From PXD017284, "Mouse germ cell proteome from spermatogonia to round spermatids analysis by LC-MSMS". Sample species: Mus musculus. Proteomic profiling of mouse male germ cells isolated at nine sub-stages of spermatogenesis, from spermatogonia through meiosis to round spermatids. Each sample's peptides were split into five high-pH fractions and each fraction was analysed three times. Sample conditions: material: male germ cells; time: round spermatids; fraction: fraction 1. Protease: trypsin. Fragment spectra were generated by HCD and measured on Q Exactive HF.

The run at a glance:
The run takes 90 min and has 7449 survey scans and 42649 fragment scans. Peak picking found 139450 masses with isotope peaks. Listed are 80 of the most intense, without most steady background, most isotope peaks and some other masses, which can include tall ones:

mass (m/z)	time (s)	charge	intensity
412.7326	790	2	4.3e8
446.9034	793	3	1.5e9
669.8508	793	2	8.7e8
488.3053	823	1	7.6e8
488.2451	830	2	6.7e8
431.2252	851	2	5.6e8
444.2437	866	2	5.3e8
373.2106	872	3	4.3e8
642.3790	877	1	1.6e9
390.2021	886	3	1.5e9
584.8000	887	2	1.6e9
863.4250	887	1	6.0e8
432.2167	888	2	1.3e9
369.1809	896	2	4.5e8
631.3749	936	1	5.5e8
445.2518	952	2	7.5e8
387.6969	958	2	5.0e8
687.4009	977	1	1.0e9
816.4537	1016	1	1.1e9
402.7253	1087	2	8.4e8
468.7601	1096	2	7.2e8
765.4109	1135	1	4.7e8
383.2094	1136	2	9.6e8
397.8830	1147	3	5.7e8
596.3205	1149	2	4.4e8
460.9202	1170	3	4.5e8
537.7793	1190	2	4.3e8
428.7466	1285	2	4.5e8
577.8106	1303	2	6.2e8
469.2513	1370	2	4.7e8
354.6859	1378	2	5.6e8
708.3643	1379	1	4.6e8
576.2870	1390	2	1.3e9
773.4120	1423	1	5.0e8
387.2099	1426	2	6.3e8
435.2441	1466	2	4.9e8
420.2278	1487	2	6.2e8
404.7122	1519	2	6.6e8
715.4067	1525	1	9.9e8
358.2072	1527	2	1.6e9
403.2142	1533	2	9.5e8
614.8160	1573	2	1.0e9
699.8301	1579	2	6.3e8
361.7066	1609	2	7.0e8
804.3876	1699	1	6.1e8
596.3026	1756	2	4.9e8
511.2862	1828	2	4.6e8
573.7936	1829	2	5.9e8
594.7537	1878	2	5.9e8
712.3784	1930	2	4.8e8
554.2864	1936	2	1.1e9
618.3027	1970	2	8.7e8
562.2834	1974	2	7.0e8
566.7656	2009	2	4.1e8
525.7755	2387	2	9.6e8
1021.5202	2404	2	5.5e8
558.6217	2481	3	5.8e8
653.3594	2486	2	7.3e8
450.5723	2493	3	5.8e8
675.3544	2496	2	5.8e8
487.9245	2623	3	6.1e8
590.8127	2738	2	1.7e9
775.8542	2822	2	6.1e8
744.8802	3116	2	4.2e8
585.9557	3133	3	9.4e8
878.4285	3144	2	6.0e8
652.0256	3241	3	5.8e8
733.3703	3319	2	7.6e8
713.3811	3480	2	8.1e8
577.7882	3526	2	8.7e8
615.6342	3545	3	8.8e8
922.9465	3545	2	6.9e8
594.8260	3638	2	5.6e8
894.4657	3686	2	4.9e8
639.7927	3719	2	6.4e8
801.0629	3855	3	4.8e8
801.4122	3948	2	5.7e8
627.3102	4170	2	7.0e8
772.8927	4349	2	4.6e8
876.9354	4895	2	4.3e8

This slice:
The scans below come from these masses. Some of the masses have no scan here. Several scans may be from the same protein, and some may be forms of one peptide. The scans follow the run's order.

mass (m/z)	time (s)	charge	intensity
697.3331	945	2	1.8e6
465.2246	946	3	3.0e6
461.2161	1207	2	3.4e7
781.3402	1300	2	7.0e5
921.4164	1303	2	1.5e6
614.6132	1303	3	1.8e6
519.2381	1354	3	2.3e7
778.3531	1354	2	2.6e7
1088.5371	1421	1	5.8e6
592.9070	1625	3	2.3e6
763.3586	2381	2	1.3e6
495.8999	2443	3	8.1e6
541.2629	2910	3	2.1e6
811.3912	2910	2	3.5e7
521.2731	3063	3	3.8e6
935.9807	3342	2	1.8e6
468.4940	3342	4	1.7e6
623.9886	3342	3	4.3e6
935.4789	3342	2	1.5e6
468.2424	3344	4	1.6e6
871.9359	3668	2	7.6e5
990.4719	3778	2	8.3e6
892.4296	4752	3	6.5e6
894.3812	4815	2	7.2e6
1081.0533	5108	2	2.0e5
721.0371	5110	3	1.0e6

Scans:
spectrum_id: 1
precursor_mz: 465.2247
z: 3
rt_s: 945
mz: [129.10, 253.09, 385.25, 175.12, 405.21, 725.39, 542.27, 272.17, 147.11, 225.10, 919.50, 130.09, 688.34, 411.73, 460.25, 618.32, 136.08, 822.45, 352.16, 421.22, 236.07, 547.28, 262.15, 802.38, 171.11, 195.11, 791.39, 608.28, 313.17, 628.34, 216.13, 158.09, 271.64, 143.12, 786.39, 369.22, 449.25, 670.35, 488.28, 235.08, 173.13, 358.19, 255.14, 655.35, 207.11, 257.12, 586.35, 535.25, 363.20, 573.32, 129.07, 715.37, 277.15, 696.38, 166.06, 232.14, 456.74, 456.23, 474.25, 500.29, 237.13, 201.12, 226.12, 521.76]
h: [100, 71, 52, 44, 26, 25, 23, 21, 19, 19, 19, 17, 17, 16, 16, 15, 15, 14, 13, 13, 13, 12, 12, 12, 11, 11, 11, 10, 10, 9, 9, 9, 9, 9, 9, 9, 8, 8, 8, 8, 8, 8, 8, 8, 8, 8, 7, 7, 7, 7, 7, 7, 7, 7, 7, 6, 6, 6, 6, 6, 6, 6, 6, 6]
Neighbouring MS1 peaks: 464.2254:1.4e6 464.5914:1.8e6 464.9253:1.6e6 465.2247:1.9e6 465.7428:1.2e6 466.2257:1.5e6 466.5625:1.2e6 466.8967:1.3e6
Suggested sequence: N(deam)HVAGQMLHGGGSK
Posterior probability: 0.98
Protein: Carnitine O-acetyltransferase (Crat, P47934)
Interpreted peaks:
  129.10 y(1)-H2O
  253.09 b(2)
  405.21 y(5)
  542.27 y(6)
  147.11 y(1)
  225.10 a(2)
  130.09 y(1)-NH3
  352.16 b(3)
  236.07 b(2)-NH3
  608.28 b(6)
  216.13 y(2)-H2O
  271.64 y(6)^2
  786.39 y(8)
  235.08 b(2)-H2O
  655.35 y(7)
  257.12 AGQ internal
  521.76 y(11)^2

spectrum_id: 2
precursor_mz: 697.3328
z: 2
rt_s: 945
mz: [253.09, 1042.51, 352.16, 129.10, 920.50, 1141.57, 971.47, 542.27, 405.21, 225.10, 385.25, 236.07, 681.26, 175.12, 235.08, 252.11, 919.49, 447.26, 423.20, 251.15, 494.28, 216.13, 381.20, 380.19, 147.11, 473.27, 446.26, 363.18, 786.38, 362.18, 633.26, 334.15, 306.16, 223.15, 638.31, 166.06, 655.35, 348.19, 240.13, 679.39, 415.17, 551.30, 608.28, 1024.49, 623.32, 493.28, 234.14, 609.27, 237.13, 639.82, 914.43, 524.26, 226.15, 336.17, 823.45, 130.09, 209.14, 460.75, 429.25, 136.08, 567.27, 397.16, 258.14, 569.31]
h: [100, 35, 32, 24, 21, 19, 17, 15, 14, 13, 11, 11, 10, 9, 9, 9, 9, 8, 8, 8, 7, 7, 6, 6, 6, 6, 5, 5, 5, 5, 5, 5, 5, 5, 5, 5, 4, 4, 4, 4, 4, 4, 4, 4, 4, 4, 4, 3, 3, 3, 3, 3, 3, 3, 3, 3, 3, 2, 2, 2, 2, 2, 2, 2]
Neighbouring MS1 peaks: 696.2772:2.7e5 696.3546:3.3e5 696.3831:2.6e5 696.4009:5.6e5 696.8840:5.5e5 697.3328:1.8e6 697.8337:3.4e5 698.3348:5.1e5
The same neutral mass as scan 1, at another charge and at about the same time. The peaks in common include that scan's b(2), b(3), b(6), y(1), y(5), y(6) and y(7).
Suggested sequence: N(deam)HVAGQMLHGGGSK
Posterior probability: 0.99
Protein: Carnitine O-acetyltransferase (Crat, P47934)
Interpreted peaks:
  253.09 b(2)
  1042.51 y(11)
  352.16 b(3)
  129.10 y(1)-H2O
  1141.57 y(12)
  971.47 y(10)
  542.27 y(6)
  405.21 y(5)
  225.10 a(2)
  236.07 b(2)-NH3
  235.08 b(2)-H2O
  252.11 HGG internal
  423.20 b(4)
  251.15 LH internal
  216.13 y(2)-H2O
  147.11 y(1)
  334.15 b(3)-H2O
  223.15 LH-CO internal
  655.35 y(7)
  348.19 y(4)
  608.28 b(6)
  1024.49 y(11)-H2O
  234.14 y(2)
  237.13 HV internal
  639.82 y(13)^2
  524.26 y(6)-H2O
  130.09 y(1)-NH3
  209.14 HV-CO internal

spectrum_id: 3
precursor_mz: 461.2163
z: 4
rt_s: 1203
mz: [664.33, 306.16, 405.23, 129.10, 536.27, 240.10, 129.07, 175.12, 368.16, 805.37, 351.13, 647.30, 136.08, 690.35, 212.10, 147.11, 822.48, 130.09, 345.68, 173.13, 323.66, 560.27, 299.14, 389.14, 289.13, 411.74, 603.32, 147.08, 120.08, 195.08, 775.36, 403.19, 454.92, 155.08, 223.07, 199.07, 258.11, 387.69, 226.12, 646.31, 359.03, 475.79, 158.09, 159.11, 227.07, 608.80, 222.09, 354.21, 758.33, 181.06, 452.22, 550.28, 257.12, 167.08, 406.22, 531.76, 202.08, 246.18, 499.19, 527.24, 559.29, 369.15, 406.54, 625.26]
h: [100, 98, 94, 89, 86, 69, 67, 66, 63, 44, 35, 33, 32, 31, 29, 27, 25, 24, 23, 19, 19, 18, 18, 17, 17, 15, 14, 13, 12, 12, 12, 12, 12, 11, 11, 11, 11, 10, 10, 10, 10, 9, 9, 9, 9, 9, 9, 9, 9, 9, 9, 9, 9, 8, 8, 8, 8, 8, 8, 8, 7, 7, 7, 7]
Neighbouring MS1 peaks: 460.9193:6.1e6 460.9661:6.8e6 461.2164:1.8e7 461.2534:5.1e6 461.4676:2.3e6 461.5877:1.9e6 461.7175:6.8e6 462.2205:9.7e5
Suggested sequence: MKDSYPGGSIDSGNKER at M+1
Posterior probability: 0.90
Protein: Disintegrin and metalloproteinase domain-containing protein 2 (Adam2, Q60718)
Interpreted peaks:
  175.12 y(1)
  805.37 y(7)
  136.08 Y immonium
  690.35 y(6)
  345.68 y(6)^2
  560.27 y(11)^2
  603.32 y(5)
  403.19 y(7)^2
  158.09 y(1)-NH3
  608.80 y(12)^2
  531.76 y(10)^2
  625.26 b(5)

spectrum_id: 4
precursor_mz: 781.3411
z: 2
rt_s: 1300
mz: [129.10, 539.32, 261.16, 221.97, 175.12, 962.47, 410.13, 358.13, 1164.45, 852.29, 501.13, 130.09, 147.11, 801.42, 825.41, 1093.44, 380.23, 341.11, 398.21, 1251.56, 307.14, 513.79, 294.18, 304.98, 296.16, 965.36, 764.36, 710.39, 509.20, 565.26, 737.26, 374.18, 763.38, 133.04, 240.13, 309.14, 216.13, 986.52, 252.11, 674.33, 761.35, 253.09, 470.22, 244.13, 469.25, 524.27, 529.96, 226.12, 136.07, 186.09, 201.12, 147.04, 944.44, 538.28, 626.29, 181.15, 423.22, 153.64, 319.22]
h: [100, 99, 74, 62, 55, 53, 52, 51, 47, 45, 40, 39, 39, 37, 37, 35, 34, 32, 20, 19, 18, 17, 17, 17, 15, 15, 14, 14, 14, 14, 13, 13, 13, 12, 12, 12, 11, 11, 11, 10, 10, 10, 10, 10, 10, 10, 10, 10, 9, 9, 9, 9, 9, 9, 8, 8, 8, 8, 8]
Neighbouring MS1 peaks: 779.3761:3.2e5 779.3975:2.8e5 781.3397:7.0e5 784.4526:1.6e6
Suggested sequence: (pyro)-QDNC(cam)VHDLQAHNK
Posterior probability: 0.99
Protein: F-box-like/WD repeat-containing protein TBL1XR1 (Tbl1xr1, Q8BHJ5)
Interpreted peaks:
  129.10 y(1)-H2O
  261.16 y(2)
  962.47 y(8)
  1164.45 b(10)
  852.29 b(7)
  501.13 b(4)
  130.09 y(1)-NH3
  147.11 y(1)
  825.41 y(7)
  1093.44 b(9)
  341.11 b(3)
  398.21 y(3)
  965.36 b(8)
  710.39 y(6)
  737.26 b(6)
  133.04 C(cam) immonium
  244.13 y(2)-NH3
  469.25 y(4)

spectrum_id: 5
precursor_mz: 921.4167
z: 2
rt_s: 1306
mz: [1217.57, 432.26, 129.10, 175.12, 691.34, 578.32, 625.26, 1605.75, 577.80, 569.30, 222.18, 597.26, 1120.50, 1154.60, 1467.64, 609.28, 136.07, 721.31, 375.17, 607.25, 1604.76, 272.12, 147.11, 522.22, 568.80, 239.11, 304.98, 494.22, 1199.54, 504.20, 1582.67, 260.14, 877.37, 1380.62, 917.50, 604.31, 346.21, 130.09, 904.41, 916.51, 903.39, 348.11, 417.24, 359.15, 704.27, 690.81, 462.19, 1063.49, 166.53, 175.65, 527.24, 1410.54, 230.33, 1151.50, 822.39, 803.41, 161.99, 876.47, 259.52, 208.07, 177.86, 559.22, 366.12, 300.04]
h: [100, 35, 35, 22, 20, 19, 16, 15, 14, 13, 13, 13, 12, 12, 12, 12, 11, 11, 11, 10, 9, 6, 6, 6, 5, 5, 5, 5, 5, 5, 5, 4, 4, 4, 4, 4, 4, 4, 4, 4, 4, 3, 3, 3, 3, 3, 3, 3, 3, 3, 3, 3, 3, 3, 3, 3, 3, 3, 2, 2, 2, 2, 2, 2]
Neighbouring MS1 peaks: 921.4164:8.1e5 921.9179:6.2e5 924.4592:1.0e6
Suggested sequence: MKDSYPGGSIDSGN(deam)KER
Posterior probability: 0.95
Protein: Disintegrin and metalloproteinase domain-containing protein 2 (Adam2, Q60718)
Interpreted peaks:
  1217.57 y(12)
  432.26 y(3)
  175.12 y(1)
  691.34 y(6)
  625.26 b(5)
  597.26 a(5)
  1120.50 y(11)
  1467.64 y(14)
  609.28 y(12)^2
  136.07 Y immonium
  375.17 b(3)
  607.25 b(5)-H2O
  494.22 KDSY internal
  1199.54 y(12)-H2O
  1582.67 y(15)
  260.14 b(2)
  1380.62 y(13)
  604.31 y(5)
  348.11 DSY-H2O internal
  690.81 y(13)^2
  462.19 b(4)
  1063.49 y(10)
  527.24 PGGSID internal
  1410.54 b(14)
  1151.50 b(11)
  366.12 DSY internal

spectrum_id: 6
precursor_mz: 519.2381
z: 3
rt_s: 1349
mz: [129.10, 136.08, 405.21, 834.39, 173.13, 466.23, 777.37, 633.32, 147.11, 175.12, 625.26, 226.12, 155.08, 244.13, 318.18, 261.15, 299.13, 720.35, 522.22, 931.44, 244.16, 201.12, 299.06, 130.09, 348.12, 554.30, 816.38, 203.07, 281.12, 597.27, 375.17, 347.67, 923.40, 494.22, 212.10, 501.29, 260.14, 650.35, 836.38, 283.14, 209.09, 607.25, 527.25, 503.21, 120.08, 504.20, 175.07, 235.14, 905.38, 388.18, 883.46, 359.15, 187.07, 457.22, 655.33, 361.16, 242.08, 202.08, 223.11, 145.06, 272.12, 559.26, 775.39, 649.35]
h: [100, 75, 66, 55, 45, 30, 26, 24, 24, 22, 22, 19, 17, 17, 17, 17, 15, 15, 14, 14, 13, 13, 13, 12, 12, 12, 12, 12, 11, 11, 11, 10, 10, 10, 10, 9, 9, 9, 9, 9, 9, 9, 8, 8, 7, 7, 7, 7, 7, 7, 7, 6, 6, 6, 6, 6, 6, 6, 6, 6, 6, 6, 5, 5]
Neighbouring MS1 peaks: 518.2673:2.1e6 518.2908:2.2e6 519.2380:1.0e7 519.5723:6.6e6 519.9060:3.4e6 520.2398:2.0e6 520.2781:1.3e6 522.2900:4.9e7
Compared with scan 5, the neutral mass is about 286.13 Da lighter. Shared peaks include scan 5's b(2), b(3) and b(5). Moved by the same mass: scan 5's y(5) to 318.18 (y(3) here), y(6) to 405.21 (y(4) here), y(10) to 777.37 (y(8) here), y(11) to 834.39 (y(9) here), y(12) to 931.44 (y(10) here).
Suggested sequence: MKDSYPGGSIDSGNK
Posterior probability: 0.99
Protein: Disintegrin and metalloproteinase domain-containing protein 2 (Adam2, Q60718)
Interpreted peaks:
  129.10 y(1)-H2O
  136.08 Y immonium
  405.21 y(4)
  834.39 y(9)
  173.13 SI-CO internal
  466.23 y(10)^2
  777.37 y(8)
  633.32 y(6)
  147.11 y(1)
  625.26 b(5)
  155.08 PG internal
  244.13 y(2)-NH3
  318.18 y(3)
  261.15 y(2)
  299.13 PGGS internal
  720.35 y(7)
  931.44 y(10)
  201.12 SI internal
  130.09 y(1)-NH3
  816.38 y(9)-H2O
  203.07 DS internal
  597.27 a(5)
  375.17 b(3)
  494.22 KDSY internal
  212.10 PGG internal
  260.14 b(2)
  607.25 b(5)-H2O
  527.25 PGGSID internal
  503.21 y(5)-NH3
  175.07 DS-CO internal
  905.38 b(9)-H2O
  388.18 y(4)-NH3
  457.22 y(10)-H2O^2
  202.08 GGS internal
  145.06 GS internal

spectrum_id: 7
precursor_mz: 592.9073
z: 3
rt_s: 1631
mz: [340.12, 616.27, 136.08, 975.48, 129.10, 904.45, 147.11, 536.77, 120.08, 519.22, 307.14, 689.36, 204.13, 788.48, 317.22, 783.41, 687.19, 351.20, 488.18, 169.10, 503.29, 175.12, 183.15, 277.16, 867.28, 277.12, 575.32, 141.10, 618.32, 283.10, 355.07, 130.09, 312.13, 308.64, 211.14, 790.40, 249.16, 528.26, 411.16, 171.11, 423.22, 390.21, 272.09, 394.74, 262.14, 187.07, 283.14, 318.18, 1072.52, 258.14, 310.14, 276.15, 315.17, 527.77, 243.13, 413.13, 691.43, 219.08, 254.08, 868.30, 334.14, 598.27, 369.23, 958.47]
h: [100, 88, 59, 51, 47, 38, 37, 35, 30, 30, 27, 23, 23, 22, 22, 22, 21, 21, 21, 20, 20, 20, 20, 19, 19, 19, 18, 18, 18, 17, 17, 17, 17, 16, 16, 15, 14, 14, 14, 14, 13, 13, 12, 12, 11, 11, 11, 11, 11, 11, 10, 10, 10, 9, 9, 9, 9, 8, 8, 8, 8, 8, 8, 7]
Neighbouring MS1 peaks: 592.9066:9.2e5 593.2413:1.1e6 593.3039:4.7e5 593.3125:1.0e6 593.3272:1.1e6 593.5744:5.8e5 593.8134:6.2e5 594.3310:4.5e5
Suggested sequence: NC(cam)HC(cam)DPTYLPPDC(cam)K
Posterior probability: 0.90
Protein: Disintegrin and metalloproteinase domain-containing protein 2 (Adam2, Q60718)
Interpreted peaks:
  616.27 y(5)
  136.08 Y immonium
  129.10 y(1)-H2O
  147.11 y(1)
  519.22 y(4)
  307.14 y(2)
  687.19 b(5)
  867.28 b(7)-H2O
  130.09 y(1)-NH3
  308.64 y(5)^2
  423.22 LPPD internal
  310.14 PPD internal

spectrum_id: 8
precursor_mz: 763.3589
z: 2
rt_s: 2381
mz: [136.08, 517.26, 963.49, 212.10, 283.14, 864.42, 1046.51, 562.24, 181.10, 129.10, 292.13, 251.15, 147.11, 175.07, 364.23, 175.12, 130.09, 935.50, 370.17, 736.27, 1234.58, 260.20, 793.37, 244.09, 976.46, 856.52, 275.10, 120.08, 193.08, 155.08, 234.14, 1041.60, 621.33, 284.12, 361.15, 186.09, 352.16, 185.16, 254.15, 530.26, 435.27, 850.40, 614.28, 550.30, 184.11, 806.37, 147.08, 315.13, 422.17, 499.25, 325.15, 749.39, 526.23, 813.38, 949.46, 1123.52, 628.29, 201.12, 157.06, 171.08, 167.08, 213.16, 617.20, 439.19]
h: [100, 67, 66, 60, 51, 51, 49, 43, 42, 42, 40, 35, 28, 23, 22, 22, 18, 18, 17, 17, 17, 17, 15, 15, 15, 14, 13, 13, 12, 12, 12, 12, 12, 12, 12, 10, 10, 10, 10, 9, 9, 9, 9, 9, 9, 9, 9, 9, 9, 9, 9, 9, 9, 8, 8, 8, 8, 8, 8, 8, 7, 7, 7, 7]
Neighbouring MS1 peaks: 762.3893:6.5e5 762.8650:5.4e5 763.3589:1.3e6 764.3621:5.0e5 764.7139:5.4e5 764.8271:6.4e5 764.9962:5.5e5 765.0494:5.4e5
Suggested sequence: YQSTPGVFEPADSK
Posterior probability: 0.99
Protein: ALMS1, centrosome and basal body associated (Alms1, A0A1D5RMI8)
Interpreted peaks:
  136.08 Y immonium
  517.26 y(5)
  1046.51 y(10)
  129.10 y(1)-H2O
  292.13 b(2)
  147.11 y(1)
  130.09 y(1)-NH3
  793.37 y(7)
  275.10 b(2)-NH3
  120.08 F immonium
  234.14 y(2)
  284.12 PAD internal
  361.15 b(3)-H2O
  254.15 PGV internal
  530.26 PGVFE internal
  499.25 y(5)-H2O
  949.46 y(9)
  628.29 y(6)-H2O

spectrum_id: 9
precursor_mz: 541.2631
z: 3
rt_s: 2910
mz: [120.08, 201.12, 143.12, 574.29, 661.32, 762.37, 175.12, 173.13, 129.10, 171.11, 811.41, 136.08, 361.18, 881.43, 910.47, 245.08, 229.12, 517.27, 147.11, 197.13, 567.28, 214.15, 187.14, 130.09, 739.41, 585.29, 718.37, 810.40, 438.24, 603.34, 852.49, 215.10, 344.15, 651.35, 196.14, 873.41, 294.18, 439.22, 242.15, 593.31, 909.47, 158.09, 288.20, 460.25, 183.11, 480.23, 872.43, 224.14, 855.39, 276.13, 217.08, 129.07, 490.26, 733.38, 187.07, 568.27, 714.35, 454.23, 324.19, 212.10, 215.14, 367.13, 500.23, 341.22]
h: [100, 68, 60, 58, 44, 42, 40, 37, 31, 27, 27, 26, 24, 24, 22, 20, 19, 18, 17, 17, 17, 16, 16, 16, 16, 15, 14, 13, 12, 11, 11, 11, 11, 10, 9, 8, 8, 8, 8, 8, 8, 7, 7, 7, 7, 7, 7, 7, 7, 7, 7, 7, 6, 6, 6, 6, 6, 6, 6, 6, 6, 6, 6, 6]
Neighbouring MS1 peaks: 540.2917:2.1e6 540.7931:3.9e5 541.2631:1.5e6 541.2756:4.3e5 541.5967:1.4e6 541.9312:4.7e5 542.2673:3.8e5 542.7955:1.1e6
Suggested sequence: QLVDEFQTSGGVGER
Posterior probability: 0.99
Protein: Carnitine O-acetyltransferase (Crat, P47934)
Interpreted peaks:
  120.08 F immonium
  574.29 y(6)
  661.32 y(7)
  762.37 y(8)
  175.12 y(1)
  361.18 y(3)
  245.08 DE internal
  517.27 y(5)
  567.28 b(5)-H2O
  214.15 a(2)
  585.29 b(5)
  438.24 b(4)-H2O
  215.10 VD internal
  344.15 y(3)-NH3
  873.41 y(9)-NH3
  439.22 b(4)-NH3
  242.15 b(2)
  158.09 y(1)-NH3
  460.25 y(4)
  872.43 y(9)-H2O
  224.14 b(2)-H2O
  276.13 FQ internal
  217.08 DE-CO internal
  187.07 GE internal
  714.35 b(6)-H2O
  324.19 b(3)-NH3
  341.22 b(3)

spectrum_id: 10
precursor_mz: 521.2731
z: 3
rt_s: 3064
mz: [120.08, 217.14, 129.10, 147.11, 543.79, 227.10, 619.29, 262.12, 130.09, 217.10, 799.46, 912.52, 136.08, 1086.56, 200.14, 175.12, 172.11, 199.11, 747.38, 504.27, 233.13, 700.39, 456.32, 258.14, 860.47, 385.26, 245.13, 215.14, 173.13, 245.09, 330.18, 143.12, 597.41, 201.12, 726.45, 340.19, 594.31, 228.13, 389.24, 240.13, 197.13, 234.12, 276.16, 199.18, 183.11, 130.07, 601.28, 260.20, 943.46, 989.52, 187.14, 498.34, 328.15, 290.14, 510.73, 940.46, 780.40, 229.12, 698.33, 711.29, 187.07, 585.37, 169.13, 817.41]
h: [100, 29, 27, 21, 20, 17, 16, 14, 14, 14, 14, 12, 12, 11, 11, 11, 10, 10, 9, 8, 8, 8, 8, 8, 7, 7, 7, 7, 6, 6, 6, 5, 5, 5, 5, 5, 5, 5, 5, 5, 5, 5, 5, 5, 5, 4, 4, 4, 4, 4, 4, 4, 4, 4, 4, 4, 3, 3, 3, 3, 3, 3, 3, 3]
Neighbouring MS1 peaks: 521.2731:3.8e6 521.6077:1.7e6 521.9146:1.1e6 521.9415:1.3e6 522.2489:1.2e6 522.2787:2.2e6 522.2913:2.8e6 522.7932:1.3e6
Suggested sequence: FNITPEIKN(deam)DIEK
Posterior probability: 0.99
Protein: Carnitine O-acetyltransferase (Crat, P47934)
Interpreted peaks:
  120.08 F immonium
  129.10 y(1)-H2O
  147.11 y(1)
  543.79 y(9)^2
  227.10 PE internal
  619.29 y(5)
  262.12 b(2)
  130.09 y(1)-NH3
  1086.56 y(9)
  200.14 NI-CO internal
  199.11 TP internal
  747.38 y(6)
  504.27 y(4)
  258.14 y(2)-H2O
  860.47 y(7)
  215.14 IT internal
  245.09 b(2)-NH3
  201.12 DI-CO internal
  340.19 PEI internal
  594.31 y(10)^2
  228.13 NI internal
  389.24 y(3)
  197.13 IT-H2O internal
  234.12 a(2)
  276.16 y(2)
  601.28 y(5)-H2O
  989.52 y(8)
  187.14 IT-CO internal
  328.15 TPE internal
  229.12 DI internal
  698.33 PEIKN(deam)D internal

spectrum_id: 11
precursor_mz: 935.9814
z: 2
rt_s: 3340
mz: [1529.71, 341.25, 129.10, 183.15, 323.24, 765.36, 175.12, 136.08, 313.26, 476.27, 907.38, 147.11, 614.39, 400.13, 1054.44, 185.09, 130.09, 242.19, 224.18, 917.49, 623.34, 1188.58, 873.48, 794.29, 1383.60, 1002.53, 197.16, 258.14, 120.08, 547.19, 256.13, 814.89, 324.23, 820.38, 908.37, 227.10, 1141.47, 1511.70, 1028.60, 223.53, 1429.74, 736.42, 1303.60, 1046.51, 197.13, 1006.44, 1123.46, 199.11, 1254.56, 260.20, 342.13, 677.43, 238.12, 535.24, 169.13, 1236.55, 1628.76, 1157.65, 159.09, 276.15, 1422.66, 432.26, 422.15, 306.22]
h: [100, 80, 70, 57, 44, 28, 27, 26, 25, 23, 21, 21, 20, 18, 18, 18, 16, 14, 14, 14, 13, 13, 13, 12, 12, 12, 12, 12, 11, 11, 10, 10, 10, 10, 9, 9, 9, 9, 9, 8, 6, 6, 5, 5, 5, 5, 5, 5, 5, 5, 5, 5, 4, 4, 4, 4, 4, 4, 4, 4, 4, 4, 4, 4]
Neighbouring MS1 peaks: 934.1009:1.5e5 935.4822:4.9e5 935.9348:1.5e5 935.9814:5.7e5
Suggested sequence: KLVPEDADEHLFSLEK at M+1
Posterior probability: 0.99
Protein: Putative glutathione-specific gamma-glutamylcyclotransferase 2 (Chac2, Q9CQG1)
Interpreted peaks:
  1529.71 y(13)
  341.25 b(3)
  129.10 y(1)-H2O
  323.24 b(3)-H2O
  765.36 y(13)^2
  313.26 a(3)
  476.27 y(4)
  147.11 y(1)
  130.09 y(1)-NH3
  242.19 b(2)
  224.18 b(2)-H2O
  623.34 y(5)
  1188.58 y(10)
  873.48 y(7)
  1002.53 y(8)
  258.14 y(2)-H2O
  120.08 F immonium
  814.89 y(14)^2
  324.23 b(3)-NH3
  227.10 PE internal
  1511.70 y(13)-H2O
  736.42 y(6)
  1303.60 y(11)
  197.13 VP internal
  199.11 PE-CO internal
  342.13 PED internal
  169.13 VP-CO internal
  1628.76 y(14)
  276.15 y(2)

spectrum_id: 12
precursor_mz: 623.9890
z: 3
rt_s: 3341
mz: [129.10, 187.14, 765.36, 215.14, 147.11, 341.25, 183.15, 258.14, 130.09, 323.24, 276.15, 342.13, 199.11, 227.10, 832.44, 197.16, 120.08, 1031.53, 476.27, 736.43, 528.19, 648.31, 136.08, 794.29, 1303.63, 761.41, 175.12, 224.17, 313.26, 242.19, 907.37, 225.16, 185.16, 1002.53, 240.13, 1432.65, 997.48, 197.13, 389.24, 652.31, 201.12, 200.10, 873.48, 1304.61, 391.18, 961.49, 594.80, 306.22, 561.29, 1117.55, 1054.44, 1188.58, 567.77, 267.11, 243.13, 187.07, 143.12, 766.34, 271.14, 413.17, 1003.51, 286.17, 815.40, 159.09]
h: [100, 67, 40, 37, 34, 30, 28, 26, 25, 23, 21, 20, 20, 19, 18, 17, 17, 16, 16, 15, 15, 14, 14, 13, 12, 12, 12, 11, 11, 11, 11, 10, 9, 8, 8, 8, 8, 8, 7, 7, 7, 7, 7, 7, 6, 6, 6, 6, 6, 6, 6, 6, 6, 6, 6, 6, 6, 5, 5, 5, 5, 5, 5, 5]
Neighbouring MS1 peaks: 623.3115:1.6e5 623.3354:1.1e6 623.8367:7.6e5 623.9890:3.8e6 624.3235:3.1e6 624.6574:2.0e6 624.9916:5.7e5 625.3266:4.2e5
Suggested sequence: KLVPEDADEHLFSLEK
Posterior probability: 0.99
Protein: Putative glutathione-specific gamma-glutamylcyclotransferase 2 (Chac2, Q9CQG1)
Interpreted peaks:
  129.10 y(1)-H2O
  765.36 y(13)^2
  147.11 y(1)
  341.25 b(3)
  258.14 y(2)-H2O
  130.09 y(1)-NH3
  323.24 b(3)-H2O
  276.15 y(2)
  342.13 PED internal
  120.08 F immonium
  476.27 y(4)
  736.43 y(6)
  528.19 PEDAD internal
  1303.63 y(11)
  224.17 b(2)-H2O
  313.26 a(3)
  242.19 b(2)
  225.16 b(2)-NH3
  1002.53 y(8)
  1432.65 y(12)
  997.48 b(9)
  389.24 y(3)
  652.31 y(11)^2
  873.48 y(7)
  594.80 y(10)^2
  1117.55 y(9)
  1188.58 y(10)
  567.77 b(10)^2
  413.17 PEDA internal

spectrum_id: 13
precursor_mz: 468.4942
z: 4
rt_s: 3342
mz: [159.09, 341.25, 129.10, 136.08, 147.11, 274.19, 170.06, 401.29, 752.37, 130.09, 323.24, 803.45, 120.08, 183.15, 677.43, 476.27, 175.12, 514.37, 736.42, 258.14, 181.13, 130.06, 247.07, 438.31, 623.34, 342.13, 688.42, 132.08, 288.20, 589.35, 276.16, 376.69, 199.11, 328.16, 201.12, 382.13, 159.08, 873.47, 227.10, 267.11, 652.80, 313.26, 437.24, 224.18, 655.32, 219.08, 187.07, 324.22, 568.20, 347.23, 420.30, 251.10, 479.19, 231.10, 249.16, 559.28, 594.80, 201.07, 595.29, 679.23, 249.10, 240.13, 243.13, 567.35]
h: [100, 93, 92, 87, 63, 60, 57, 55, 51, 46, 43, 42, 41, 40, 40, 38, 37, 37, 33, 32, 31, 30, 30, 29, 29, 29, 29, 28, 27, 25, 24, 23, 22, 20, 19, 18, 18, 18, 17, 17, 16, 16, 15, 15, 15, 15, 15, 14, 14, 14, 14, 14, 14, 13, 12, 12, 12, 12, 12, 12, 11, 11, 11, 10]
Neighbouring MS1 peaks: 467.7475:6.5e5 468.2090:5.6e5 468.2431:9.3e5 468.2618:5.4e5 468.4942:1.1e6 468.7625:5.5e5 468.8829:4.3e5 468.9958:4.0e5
Suggested sequence: KLVPEDADEHLFSLEK at M+1
Posterior probability: 0.99
Protein: Putative glutathione-specific gamma-glutamylcyclotransferase 2 (Chac2, Q9CQG1)
Interpreted peaks:
  341.25 b(3)
  129.10 y(1)-H2O
  147.11 y(1)
  130.09 y(1)-NH3
  323.24 b(3)-H2O
  120.08 F immonium
  476.27 y(4)
  736.42 y(6)
  258.14 y(2)-H2O
  438.31 b(4)
  623.34 y(5)
  342.13 PED internal
  276.16 y(2)
  382.13 DEH internal
  873.47 y(7)
  313.26 a(3)
  437.24 y(7)^2
  224.18 b(2)-H2O
  420.30 b(4)-H2O
  559.28 y(9)^2
  594.80 y(10)^2
  567.35 b(5)

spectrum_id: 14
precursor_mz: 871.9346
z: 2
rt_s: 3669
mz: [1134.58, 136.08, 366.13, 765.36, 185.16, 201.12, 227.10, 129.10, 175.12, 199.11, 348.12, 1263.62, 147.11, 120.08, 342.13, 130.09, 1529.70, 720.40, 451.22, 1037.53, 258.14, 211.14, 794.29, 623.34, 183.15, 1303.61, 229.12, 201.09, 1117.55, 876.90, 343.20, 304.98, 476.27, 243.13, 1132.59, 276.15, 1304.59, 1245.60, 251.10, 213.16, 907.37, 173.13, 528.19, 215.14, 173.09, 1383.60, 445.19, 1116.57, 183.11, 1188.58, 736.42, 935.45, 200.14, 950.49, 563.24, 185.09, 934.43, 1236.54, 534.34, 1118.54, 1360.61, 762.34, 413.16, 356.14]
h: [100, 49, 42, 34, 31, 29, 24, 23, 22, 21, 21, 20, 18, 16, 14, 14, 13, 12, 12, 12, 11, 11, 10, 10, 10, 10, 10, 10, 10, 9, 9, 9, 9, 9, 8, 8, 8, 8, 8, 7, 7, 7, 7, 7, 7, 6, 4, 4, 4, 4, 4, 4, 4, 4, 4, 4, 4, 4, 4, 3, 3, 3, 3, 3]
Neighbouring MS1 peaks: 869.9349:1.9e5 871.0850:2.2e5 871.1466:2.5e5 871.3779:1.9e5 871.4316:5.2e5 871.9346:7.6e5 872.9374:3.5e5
Suggested sequence: LVPEDADEHLFSLEK at M+1
Posterior probability: 0.99
Protein: Putative glutathione-specific gamma-glutamylcyclotransferase 2 (Chac2, Q9CQG1)
Interpreted peaks:
  765.36 y(13)^2
  185.16 a(2)
  129.10 y(1)-H2O
  147.11 y(1)
  120.08 F immonium
  342.13 PED internal
  130.09 y(1)-NH3
  1529.70 y(13)
  258.14 y(2)-H2O
  623.34 y(5)
  1303.61 y(11)
  1117.55 y(9)
  476.27 y(4)
  276.15 y(2)
  213.16 b(2)
  528.19 PEDAD internal
  1188.58 y(10)
  736.42 y(6)
  413.16 PEDA internal

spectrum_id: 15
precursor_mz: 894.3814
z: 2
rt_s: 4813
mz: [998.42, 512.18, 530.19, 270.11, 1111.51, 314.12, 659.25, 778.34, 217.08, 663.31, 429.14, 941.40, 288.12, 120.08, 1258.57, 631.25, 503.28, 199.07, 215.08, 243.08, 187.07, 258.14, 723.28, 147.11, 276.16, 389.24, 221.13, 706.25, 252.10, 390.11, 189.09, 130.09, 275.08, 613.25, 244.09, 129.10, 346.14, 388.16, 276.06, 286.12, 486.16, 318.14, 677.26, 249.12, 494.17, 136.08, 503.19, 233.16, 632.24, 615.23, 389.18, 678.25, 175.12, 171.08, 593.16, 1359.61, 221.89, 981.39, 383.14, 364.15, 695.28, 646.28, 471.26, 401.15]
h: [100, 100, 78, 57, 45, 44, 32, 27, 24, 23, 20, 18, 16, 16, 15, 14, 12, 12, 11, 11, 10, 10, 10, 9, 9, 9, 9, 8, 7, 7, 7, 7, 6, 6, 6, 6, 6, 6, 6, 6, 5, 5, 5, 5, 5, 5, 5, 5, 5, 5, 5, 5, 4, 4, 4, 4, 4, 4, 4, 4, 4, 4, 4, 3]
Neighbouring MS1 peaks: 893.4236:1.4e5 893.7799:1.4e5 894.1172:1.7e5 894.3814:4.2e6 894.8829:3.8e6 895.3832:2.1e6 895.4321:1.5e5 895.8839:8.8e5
Suggested sequence: C(pyrocam)VADTFLGYDC(cam)NLEK
Posterior probability: 0.75
Protein: Disintegrin and metalloproteinase domain-containing protein 2 (Adam2, Q60718), if the peptide is right
Interpreted peaks:
  998.42 y(8)
  512.18 b(5)-H2O
  530.19 b(5)
  270.11 ADT-H2O internal
  1111.51 y(9)
  314.12 b(3)
  659.25 b(6)-H2O
  778.34 y(6)
  217.08 DT internal
  663.31 y(5)
  429.14 b(4)
  941.40 y(7)
  288.12 ADT internal
  120.08 F immonium
  1258.57 y(10)
  503.28 y(4)
  199.07 DT-H2O internal
  215.08 a(2)
  243.08 b(2)
  187.07 AD internal
  258.14 y(2)-H2O
  147.11 y(1)
  276.16 y(2)
  389.24 y(3)
  221.13 TF-CO internal
  390.11 DC(cam)N internal
  189.09 DT-CO internal
  130.09 y(1)-NH3
  275.08 C(cam)N internal
  129.10 y(1)-H2O
  346.14 DTF-H2O internal
  388.16 C(cam)NL internal
  276.06 DC(cam) internal
  286.12 a(3)
  677.26 b(6)
  249.12 TF internal
  136.08 Y immonium
  503.19 DC(cam)NL internal
  1359.61 y(11)
  981.39 y(8)-NH3
  364.15 DTF internal
  646.28 y(5)-NH3
  401.15 a(4)

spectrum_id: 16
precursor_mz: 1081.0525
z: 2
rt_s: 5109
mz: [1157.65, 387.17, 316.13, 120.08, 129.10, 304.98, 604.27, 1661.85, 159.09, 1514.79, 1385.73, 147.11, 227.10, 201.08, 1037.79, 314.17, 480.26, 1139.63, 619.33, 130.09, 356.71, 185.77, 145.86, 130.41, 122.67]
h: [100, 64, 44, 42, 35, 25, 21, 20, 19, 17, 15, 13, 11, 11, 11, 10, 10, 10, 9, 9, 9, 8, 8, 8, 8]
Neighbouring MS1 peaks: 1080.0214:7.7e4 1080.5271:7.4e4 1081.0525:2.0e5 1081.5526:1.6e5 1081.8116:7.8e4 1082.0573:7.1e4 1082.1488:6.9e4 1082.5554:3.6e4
Suggested sequence: WEALFEEVPELLTEAEKK
Posterior probability: 0.90
Protein: Bifunctional purine biosynthesis protein ATIC (Atic, Q9CWJ9)
Interpreted peaks:
  1157.65 y(10)
  387.17 b(3)
  316.13 b(2)
  120.08 F immonium
  129.10 y(1)-H2O
  1661.85 y(14)
  159.09 W immonium
  1514.79 y(13)
  1385.73 y(12)
  147.11 y(1)
  227.10 PE internal
  314.17 EAL internal
  1139.63 y(10)-H2O
  130.09 y(1)-NH3

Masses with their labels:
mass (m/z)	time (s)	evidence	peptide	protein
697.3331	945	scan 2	N(deam)HVAGQMLHGGGSK	Crat
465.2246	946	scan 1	N(deam)HVAGQMLHGGGSK	Crat
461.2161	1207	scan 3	MKDSYPGGSIDSGNKER at M+1	Adam2
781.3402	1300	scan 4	(pyro)-QDNC(cam)VHDLQAHNK	Tbl1xr1
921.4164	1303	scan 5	MKDSYPGGSIDSGN(deam)KER	Adam2
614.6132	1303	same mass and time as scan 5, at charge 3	MKDSYPGGSIDSGN(deam)KER	Adam2
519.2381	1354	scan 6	MKDSYPGGSIDSGNK	Adam2
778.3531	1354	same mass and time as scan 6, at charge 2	MKDSYPGGSIDSGNK	Adam2
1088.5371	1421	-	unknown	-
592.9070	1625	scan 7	NC(cam)HC(cam)DPTYLPPDC(cam)K	Adam2
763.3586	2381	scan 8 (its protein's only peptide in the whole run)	YQSTPGVFEPADSK	Alms1 (rests on one peptide)
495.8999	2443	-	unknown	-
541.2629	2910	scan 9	QLVDEFQTSGGVGER	Crat
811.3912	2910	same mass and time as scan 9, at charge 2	QLVDEFQTSGGVGER	Crat
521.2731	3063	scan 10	FNITPEIKN(deam)DIEK	Crat
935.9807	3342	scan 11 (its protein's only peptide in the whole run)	KLVPEDADEHLFSLEK at M+1	Chac2 (rests on one peptide)
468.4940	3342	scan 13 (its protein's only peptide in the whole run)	KLVPEDADEHLFSLEK at M+1	Chac2 (rests on one peptide)
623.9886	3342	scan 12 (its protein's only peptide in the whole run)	KLVPEDADEHLFSLEK	Chac2 (rests on one peptide)
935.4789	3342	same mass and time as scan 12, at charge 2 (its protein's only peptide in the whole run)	KLVPEDADEHLFSLEK	Chac2 (rests on one peptide)
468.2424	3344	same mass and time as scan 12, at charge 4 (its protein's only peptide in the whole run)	KLVPEDADEHLFSLEK	Chac2 (rests on one peptide)
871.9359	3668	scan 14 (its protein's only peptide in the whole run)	LVPEDADEHLFSLEK at M+1	Chac2 (rests on one peptide)
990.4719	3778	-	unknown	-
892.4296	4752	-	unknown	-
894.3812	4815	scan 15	C(pyrocam)VADTFLGYDC(cam)NLEK (uncertain)	Adam2, if the peptide is right
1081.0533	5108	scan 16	WEALFEEVPELLTEAEKK	Atic
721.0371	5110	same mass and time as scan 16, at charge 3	WEALFEEVPELLTEAEKK	Atic

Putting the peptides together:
- Scans 1, 2, 9 and 10: 3 peptides of Carnitine O-acetyltransferase (Crat, P47934). These scans cover residues 68-82, 302-315 and 383-395 of its 626 residues.
- Scans 3, 5, 6 and 7: 3 peptides of Disintegrin and metalloproteinase domain-containing protein 2 (Adam2, Q60718). These scans cover residues 635-648 and 650-666 of its 735 residues. Scan 15 may belong here too.
- Scans 11, 12, 13 and 14: 2 peptides of Putative glutathione-specific gamma-glutamylcyclotransferase 2 (Chac2, Q9CQG1). These scans cover residues 154-169 of its 178 residues.